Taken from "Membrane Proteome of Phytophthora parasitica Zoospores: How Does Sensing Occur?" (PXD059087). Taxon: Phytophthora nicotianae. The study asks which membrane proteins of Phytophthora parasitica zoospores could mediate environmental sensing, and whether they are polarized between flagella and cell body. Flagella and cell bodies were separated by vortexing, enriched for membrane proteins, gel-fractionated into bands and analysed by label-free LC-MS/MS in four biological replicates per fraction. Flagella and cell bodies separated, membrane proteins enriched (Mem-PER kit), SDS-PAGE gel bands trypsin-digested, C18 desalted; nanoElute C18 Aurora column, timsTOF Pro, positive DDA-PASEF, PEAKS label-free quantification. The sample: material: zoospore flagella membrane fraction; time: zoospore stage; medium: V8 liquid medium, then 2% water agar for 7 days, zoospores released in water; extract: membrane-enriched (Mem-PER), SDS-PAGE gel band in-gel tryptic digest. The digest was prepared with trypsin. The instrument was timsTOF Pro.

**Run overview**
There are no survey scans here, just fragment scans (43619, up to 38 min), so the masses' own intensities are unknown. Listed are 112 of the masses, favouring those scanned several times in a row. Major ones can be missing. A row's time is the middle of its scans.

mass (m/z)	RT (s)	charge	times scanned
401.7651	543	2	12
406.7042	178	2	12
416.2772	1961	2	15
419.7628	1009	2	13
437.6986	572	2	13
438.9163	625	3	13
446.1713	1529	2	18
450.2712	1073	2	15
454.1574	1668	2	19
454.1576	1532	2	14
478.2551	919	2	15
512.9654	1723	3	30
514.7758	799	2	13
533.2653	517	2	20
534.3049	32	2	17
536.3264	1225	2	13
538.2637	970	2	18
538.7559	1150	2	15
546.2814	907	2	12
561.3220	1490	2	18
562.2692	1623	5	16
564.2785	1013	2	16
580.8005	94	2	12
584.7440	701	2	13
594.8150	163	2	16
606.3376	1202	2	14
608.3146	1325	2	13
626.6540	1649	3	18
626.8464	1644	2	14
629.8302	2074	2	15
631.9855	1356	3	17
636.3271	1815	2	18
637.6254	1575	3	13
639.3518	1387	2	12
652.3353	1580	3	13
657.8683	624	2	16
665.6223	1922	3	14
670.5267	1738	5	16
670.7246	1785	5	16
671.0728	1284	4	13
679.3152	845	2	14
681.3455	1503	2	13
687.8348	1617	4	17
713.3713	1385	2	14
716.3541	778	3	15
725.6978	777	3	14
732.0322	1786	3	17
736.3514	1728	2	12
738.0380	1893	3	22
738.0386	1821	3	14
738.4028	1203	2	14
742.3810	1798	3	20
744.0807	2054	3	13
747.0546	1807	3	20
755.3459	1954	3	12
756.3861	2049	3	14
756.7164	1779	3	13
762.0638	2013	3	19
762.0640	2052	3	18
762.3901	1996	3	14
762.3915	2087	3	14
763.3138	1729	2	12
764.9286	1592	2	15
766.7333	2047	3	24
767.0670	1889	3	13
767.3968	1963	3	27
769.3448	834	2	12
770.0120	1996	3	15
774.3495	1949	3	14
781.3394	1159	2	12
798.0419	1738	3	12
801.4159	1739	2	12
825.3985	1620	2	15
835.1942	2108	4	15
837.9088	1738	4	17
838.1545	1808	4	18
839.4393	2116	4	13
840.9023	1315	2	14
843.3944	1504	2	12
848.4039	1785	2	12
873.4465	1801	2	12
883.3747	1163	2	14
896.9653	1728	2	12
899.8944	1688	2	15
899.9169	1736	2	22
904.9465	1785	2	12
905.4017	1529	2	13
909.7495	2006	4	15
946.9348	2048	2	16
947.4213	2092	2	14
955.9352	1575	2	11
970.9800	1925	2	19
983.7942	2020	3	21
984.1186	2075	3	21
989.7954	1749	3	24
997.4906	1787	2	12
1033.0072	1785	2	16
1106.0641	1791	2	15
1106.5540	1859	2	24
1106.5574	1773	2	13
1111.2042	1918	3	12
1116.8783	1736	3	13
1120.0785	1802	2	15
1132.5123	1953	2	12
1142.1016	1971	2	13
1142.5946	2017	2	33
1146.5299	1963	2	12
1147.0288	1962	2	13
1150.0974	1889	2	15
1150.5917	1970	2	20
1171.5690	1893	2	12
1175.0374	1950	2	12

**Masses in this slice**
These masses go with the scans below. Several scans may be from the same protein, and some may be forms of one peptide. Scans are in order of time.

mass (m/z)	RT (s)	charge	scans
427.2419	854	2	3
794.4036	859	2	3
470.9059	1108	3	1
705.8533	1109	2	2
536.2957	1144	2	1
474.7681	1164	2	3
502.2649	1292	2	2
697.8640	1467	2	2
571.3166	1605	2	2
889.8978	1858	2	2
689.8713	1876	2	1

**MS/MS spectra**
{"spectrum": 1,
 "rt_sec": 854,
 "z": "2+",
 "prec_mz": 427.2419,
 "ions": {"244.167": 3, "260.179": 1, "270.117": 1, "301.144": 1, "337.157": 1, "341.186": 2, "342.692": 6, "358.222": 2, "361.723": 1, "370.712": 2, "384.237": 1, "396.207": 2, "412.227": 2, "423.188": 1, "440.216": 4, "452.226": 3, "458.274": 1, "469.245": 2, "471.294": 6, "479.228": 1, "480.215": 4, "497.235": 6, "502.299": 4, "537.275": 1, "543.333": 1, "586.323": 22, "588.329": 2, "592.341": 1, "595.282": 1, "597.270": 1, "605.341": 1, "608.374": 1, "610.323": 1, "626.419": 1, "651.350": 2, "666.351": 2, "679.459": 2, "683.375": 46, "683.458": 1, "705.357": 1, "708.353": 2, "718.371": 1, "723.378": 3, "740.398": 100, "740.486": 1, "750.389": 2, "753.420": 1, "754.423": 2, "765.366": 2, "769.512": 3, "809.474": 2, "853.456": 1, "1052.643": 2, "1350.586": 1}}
Candidate: IGPDLNPK
Match confidence: 0.99
Source protein: L-dopachrome isomerase (AM588_10005508, A0A0W8DGZ4)
Identified fragments: 244.17 -> y2, 341.19 -> y3-17, 440.22 -> internal PDLN, 471.29 -> y4, 586.32 -> y5, 610.32 -> b6, 666.35 -> y6-17, 683.38 -> y6, 723.38 -> y7-17, 740.40 -> y7

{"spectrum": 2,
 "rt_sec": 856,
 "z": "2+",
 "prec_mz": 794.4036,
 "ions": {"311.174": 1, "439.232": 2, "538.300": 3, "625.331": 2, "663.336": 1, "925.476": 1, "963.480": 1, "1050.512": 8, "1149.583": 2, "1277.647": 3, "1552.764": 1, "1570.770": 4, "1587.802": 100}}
Candidate: PNVQVSSNVSSAGVDK
Match confidence: 0.90
Source protein: L-dopachrome isomerase (AM588_10005508, A0A0W8DGZ4)
Identified fragments: 311.17 -> b3, 439.23 -> b4, 538.30 -> b5, 625.33 -> b6, 663.34 -> y7, 925.48 -> b9, 963.48 -> y10, 1050.51 -> y11, 1149.58 -> y12, 1277.65 -> y13, 1587.80 -> precursor

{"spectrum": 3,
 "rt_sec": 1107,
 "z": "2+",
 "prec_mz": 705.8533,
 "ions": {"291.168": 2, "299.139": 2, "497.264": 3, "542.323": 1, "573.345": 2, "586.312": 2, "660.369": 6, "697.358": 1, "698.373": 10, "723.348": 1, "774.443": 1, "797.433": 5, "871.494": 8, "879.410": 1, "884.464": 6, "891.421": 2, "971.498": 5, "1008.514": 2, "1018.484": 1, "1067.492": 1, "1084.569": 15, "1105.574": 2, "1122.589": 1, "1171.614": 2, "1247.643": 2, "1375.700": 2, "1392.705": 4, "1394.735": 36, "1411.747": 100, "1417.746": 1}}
Candidate: YYLSSHSVELGR
Match confidence: 0.99
Source protein: Proteasome subunit beta (AM587_10004878, A0A0W8D518)
Identified fragments: 299.14 -> a2, 573.35 -> y5, 660.37 -> y6, 797.43 -> y7, 884.46 -> y8, 971.50 -> y9, 1084.57 -> y10, 1247.64 -> y11

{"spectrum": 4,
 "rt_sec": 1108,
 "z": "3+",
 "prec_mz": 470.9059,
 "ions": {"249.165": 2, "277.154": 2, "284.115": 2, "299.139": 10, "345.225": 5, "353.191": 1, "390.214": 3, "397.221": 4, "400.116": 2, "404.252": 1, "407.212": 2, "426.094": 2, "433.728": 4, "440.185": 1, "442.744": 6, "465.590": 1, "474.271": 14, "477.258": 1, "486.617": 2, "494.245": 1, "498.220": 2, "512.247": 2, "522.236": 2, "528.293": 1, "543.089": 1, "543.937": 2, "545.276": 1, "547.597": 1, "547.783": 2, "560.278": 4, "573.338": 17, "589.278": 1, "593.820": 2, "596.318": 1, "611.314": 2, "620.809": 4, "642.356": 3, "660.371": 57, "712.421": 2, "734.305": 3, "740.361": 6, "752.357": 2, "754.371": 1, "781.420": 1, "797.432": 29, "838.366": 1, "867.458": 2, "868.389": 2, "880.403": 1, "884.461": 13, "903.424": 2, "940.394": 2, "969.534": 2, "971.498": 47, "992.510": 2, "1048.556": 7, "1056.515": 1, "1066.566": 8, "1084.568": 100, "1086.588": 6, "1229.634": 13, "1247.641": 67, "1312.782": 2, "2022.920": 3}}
Same neutral mass as scan 3, at another charge and at about the same time. Recurring here: that scan's y5, y6, y7, y8, y9, y10 and y11.
Candidate: YYLSSHSVELGR
Match confidence: 0.99
Source protein: Proteasome subunit beta (AM587_10004878, A0A0W8D518)
Identified fragments: 277.15 -> internal YL, 299.14 -> a2, 345.23 -> y3, 390.21 -> y7-18^2, 433.73 -> y8-18^2, 474.27 -> y4, 573.34 -> y5, 642.36 -> y6-18, 660.37 -> y6, 797.43 -> y7, 838.37 -> b7, 884.46 -> y8, 971.50 -> y9, 1066.57 -> y10-18, 1084.57 -> y10, 1229.63 -> y11-18, 1247.64 -> y11

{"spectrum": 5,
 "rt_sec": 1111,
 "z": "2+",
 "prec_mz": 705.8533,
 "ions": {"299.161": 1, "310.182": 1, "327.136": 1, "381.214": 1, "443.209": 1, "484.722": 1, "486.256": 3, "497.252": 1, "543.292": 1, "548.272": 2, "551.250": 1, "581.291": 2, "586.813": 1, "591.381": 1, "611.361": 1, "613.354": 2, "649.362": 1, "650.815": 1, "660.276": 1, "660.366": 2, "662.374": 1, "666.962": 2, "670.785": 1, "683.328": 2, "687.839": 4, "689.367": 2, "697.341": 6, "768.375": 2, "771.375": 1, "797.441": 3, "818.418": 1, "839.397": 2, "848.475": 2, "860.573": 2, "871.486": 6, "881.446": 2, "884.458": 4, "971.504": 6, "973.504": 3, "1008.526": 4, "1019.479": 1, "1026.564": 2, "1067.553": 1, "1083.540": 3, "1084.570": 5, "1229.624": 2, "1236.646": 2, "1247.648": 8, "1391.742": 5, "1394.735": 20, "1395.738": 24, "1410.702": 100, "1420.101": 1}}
The same precursor as scan 3 and at about the same time. Shared peaks include that scan's y6, y7, y8, y9, y10 and y11.
Candidate: YYLSSHSVELGR
Match confidence: 0.99
Source protein: Proteasome subunit beta (AM587_10004878, A0A0W8D518)
Identified fragments: 327.14 -> b2, 486.26 -> y9^2, 581.29 -> b10-18^2, 660.37 -> y6, 697.34 -> precursor-17^2, 797.44 -> y7, 884.46 -> y8, 971.50 -> y9, 1067.55 -> y10-17, 1084.57 -> y10, 1229.62 -> y11-18, 1247.65 -> y11, 1410.70 -> precursor

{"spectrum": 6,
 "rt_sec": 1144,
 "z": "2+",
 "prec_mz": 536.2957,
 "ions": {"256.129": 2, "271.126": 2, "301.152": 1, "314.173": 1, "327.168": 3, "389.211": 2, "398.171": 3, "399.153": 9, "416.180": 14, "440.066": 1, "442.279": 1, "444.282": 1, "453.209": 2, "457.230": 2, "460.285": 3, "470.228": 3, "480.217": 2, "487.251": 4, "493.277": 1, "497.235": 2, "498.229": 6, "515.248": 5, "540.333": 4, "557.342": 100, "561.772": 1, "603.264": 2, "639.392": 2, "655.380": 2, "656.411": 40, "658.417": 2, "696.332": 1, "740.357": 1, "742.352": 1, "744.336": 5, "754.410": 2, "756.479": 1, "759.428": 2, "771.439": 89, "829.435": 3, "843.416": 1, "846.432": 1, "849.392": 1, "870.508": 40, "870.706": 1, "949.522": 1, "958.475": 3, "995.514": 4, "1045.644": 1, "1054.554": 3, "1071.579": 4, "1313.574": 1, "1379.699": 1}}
Candidate: SNVDVPTALR
Match confidence: 0.99
Source protein: L-dopachrome isomerase (AM588_10005508, A0A0W8DGZ4)
Identified fragments: 301.15 -> b3, 314.17 -> internal VDV, 398.17 -> b4-18, 399.15 -> b4-17, 416.18 -> b4, 442.28 -> y4-18, 460.29 -> y4, 487.25 -> a5, 497.24 -> b5-18, 515.25 -> b5, 557.34 -> y5, 656.41 -> y6, 754.41 -> y7-17, 771.44 -> y7, 870.51 -> y8, 1071.58 -> precursor

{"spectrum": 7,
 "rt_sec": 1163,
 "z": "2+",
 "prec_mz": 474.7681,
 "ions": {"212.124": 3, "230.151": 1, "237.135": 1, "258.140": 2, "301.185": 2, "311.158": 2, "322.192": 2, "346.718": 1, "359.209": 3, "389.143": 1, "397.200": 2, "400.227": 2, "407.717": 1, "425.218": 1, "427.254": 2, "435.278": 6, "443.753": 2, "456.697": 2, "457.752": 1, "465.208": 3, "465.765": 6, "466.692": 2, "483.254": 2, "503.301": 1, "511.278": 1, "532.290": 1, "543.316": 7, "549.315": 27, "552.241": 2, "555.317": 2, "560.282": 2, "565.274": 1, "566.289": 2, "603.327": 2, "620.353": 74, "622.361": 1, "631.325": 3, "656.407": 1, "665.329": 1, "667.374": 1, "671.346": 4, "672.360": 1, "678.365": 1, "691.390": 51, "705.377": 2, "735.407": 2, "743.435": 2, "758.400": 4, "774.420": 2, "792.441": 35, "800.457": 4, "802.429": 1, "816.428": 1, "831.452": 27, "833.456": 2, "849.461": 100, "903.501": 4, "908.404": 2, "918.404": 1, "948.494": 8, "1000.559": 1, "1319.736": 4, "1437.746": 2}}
Candidate: VGTAANLFR
Match confidence: 0.99
Source protein: Proteasome subunit beta (AM587_10004878, A0A0W8D518)
Identified fragments: 230.15 -> a3, 258.14 -> b3, 322.19 -> y2, 400.23 -> b5, 435.28 -> y3, 465.77 -> precursor-18^2, 532.29 -> y4-17, 549.32 -> y4, 603.33 -> y5-17, 620.35 -> y5, 691.39 -> y6, 774.42 -> b8, 792.44 -> y7, 831.45 -> y8-18, 849.46 -> y8

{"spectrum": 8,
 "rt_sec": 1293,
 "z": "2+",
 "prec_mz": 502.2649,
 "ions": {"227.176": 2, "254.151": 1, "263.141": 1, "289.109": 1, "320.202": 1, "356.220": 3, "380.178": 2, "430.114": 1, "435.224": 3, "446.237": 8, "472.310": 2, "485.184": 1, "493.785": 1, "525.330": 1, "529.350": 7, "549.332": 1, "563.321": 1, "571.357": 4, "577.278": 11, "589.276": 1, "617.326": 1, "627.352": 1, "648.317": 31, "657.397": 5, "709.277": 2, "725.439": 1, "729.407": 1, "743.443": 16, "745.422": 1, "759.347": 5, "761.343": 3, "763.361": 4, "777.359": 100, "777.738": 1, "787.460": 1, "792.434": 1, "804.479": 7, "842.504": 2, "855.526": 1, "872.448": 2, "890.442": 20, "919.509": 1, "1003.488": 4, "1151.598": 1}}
Candidate: LLEAMGVDR
Match confidence: 0.99
Source protein: ribose-phosphate diphosphokinase (AM587_10015996, W2NRK8)
Identified fragments: 227.18 -> b2, 356.22 -> b3, 380.18 -> y7-18^2, 446.24 -> y4, 577.28 -> y5, 648.32 -> y6, 759.35 -> y7-18, 777.36 -> y7, 890.44 -> y8

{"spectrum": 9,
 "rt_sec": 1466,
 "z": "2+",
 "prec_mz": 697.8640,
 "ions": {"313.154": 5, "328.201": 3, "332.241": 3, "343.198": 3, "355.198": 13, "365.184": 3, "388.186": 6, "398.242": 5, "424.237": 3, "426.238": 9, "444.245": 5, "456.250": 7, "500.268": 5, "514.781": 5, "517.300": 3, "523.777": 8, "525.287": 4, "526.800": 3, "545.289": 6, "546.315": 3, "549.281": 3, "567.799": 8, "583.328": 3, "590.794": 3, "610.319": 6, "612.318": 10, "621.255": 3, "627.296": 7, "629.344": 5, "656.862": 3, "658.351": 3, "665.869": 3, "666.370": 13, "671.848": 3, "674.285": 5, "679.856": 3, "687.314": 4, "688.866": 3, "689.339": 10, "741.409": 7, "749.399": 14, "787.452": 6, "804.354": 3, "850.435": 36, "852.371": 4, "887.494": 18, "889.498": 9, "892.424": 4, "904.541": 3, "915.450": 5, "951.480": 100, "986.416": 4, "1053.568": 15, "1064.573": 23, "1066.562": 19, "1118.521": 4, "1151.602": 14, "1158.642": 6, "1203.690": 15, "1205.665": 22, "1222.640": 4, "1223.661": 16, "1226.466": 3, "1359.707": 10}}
Candidate: TAASLTTM(ox)AAEALK
Match confidence: 0.90
Source protein: L-dopachrome isomerase (AM588_10005508, A0A0W8DGZ4)
Identified fragments: 313.15 -> b4-18, 343.20 -> internal AASL, 426.24 -> b5-18, 444.25 -> b5, 517.30 -> a6, 523.78 -> y10-18^2, 545.29 -> b6, 567.80 -> y11-17^2, 665.87 -> precursor-64^2, 688.87 -> precursor-18^2, 689.34 -> precursor-17^2, 749.40 -> y7, 850.44 -> y8, 951.48 -> y9, 1064.57 -> y10, 1151.60 -> y11, 1158.64 -> y12-64, 1222.64 -> y12

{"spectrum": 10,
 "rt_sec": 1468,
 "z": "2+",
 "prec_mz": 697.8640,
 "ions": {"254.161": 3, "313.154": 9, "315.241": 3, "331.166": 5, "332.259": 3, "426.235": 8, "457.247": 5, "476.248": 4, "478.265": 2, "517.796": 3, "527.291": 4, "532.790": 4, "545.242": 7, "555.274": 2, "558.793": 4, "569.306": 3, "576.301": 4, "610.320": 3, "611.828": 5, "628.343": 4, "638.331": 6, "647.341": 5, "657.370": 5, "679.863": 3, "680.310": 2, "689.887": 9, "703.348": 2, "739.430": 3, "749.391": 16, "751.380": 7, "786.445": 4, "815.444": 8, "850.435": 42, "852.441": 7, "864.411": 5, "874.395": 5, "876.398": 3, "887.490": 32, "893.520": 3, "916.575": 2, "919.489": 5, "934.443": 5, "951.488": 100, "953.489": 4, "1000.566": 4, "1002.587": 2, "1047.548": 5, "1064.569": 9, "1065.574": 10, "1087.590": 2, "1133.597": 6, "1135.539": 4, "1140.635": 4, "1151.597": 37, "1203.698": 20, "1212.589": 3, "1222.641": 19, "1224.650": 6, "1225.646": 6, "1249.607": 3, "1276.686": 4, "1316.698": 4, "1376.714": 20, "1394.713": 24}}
Same precursor as scan 9 and at about the same time. Shared peaks include scan 9's y7, y8, y9, y10, y11 and y12.
Candidate: TAASLTTM(ox)AAEALK
Match confidence: 0.99
Source protein: L-dopachrome isomerase (AM588_10005508, A0A0W8DGZ4)
Identified fragments: 313.15 -> b4-18, 331.17 -> b4, 426.24 -> b5-18, 476.25 -> y9^2, 527.29 -> b6-18, 532.79 -> y10^2, 576.30 -> y11^2, 611.83 -> y12^2, 628.34 -> b7-18, 638.33 -> y13-18^2, 647.34 -> y13^2, 749.39 -> y7, 786.45 -> y8-64, 850.44 -> y8, 864.41 -> b9, 887.49 -> y9-64, 934.44 -> y9-17, 951.49 -> y9, 1047.55 -> y10-17, 1064.57 -> y10, 1065.57 -> y10 M+1, 1133.60 -> y11-18, 1135.54 -> b12, 1151.60 -> y11, 1222.64 -> y12

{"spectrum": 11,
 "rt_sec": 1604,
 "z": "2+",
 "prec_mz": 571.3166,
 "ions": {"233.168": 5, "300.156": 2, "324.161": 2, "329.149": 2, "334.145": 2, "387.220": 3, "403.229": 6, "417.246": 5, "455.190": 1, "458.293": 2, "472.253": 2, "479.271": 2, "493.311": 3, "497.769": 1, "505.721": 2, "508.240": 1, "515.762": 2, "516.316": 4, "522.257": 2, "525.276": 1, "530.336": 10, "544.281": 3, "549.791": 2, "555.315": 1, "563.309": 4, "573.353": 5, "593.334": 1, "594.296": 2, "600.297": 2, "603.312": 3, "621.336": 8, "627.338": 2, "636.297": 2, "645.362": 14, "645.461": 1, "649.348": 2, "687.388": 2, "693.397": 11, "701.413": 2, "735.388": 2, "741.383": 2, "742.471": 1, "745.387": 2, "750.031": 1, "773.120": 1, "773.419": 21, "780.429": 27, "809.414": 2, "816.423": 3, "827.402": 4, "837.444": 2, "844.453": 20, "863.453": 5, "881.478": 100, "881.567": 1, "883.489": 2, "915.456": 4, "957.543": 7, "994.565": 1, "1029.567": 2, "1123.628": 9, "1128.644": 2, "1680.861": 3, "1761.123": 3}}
Candidate: FITSYIGVNK
Match confidence: 0.99
Source protein: Uncharacterized protein (L916_15392, W2IEY1)
Identified fragments: 233.17 -> a2, 417.25 -> y4, 530.34 -> y5, 594.30 -> b5-18, 693.40 -> y6, 780.43 -> y7, 863.45 -> b8-18, 881.48 -> b8, 994.57 -> y9
Another precursor seems to contribute: GELAQEILDR, 2+, precursor 572.30. Ions: 300.16 -> b3, 403.23 -> y3, 516.32 -> y4, 645.36 -> y5, 741.38 -> b7, 773.42 -> y6, 844.45 -> y7, 957.54 -> y8

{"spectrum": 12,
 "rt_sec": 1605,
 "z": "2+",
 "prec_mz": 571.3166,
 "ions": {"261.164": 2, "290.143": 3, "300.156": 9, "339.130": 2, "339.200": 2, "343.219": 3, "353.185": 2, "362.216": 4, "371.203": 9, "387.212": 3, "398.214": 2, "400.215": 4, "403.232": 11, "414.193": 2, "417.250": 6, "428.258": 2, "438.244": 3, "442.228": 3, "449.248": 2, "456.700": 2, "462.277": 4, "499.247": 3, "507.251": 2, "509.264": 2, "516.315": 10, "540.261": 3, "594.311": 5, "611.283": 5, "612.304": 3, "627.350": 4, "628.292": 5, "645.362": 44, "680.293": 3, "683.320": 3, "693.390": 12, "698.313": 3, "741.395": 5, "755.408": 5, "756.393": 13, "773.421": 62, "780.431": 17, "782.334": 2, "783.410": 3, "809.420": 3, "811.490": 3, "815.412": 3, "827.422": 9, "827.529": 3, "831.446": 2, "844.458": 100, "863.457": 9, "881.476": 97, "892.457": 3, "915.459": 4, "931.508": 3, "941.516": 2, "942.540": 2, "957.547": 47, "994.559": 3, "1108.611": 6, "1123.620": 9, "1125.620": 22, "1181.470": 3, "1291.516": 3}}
The same precursor as scan 11 and at about the same time. Shared peaks include that scan's b8, y4, y6, y7 and y9.
Candidate: FITSYIGVNK
Match confidence: 0.99
Source protein: Uncharacterized protein (L916_15392, W2IEY1)
Identified fragments: 261.16 -> b2, 400.22 -> y4-17, 417.25 -> y4, 449.25 -> b4, 612.30 -> b5, 693.39 -> y6, 780.43 -> y7, 863.46 -> b8-18, 881.48 -> b8, 994.56 -> y9
Another precursor seems to contribute: GELAQEILDR, 2+, precursor 572.30. Ions: 300.16 -> b3, 403.23 -> y3, 516.32 -> y4, 645.36 -> y5, 773.42 -> y6, 844.46 -> y7, 957.55 -> y8

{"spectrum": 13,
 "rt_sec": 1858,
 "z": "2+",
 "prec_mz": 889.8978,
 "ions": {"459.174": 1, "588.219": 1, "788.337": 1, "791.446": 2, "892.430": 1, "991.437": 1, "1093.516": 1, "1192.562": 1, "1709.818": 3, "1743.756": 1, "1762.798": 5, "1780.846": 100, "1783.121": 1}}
Candidate: DDDLEVTTAEEEAWR
Match confidence: 0.60
Could also be: something else - 0.40
Source protein: Chaperone protein DnaJ (AM588_10003568, A0A0W8CZI7), if the peptide is right
Identified fragments: 459.17 -> b4, 588.22 -> b5, 788.34 -> b7, 991.44 -> y8

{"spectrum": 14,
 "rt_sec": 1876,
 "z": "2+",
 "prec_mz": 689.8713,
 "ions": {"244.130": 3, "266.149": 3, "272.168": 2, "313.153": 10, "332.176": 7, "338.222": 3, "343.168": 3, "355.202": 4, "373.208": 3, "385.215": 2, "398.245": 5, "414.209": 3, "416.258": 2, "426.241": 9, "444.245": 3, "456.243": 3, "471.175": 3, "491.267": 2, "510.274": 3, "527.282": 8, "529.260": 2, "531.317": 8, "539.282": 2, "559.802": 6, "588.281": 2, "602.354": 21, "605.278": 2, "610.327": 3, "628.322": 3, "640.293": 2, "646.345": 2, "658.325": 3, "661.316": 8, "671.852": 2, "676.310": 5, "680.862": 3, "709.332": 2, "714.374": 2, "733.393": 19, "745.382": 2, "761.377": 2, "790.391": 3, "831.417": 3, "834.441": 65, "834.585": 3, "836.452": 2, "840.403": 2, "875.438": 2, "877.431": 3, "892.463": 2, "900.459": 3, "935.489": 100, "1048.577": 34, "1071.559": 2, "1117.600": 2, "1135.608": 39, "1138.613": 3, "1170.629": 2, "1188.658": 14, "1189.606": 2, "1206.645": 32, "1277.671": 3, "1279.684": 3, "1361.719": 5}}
Relative to scan 9, this peptide measures about 15.99 Da lighter. Shared peaks include scan 9's b5. Moved by the same mass: scan 9's y8 to 834.44, y9 to 935.49, y10 to 1048.58, y11 to 1135.61, y12 to 1206.65.
Candidate: TAASLTTMAAEALK
Match confidence: 0.99
Source protein: L-dopachrome isomerase (AM588_10005508, A0A0W8DGZ4)
Identified fragments: 244.13 -> b3, 313.15 -> b4-18, 373.21 -> internal ASLT, 426.24 -> b5-18, 444.25 -> b5, 527.28 -> b6-18, 531.32 -> y5, 602.35 -> y6, 646.35 -> b7, 680.86 -> precursor-18^2, 733.39 -> y7, 834.44 -> y8, 935.49 -> y9, 1048.58 -> y10, 1117.60 -> y11-18, 1135.61 -> y11, 1189.61 -> y12-17, 1206.65 -> y12, 1277.67 -> y13

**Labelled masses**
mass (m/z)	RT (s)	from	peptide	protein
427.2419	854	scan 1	IGPDLNPK	L-dopachrome isomerase (A0A0W8DGZ4)
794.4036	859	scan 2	PNVQVSSNVSSAGVDK	L-dopachrome isomerase (A0A0W8DGZ4)
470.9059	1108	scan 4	YYLSSHSVELGR	Proteasome subunit beta (A0A0W8D518)
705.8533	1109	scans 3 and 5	YYLSSHSVELGR	Proteasome subunit beta (A0A0W8D518)
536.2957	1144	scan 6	SNVDVPTALR	L-dopachrome isomerase (A0A0W8DGZ4)
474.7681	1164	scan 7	VGTAANLFR	Proteasome subunit beta (A0A0W8D518)
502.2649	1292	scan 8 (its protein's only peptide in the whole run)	LLEAMGVDR	ribose-phosphate diphosphokinase (W2NRK8) (rests on one peptide)
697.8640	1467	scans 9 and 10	TAASLTTM(ox)AAEALK	L-dopachrome isomerase (A0A0W8DGZ4)
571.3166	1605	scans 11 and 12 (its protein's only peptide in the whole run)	FITSYIGVNK	Uncharacterized protein (W2IEY1) (rests on one peptide)
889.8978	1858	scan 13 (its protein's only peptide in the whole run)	DDDLEVTTAEEEAWR (uncertain)	Chaperone protein DnaJ (A0A0W8CZI7), if the peptide is right (rests on one peptide)
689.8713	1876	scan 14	TAASLTTMAAEALK	L-dopachrome isomerase (A0A0W8DGZ4)

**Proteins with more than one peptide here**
- Scans 1, 2, 6, 9, 10 and 14: 4 peptides of L-dopachrome isomerase (AM588_10005508, A0A0W8DGZ4). These scans cover residues 2-17, 72-81 and 128-149 of its 175 residues.
- Scans 3, 4, 5 and 7: 2 peptides of Proteasome subunit beta (AM587_10004878, A0A0W8D518). These scans cover residues 81-92 and 96-104 of its 218 residues.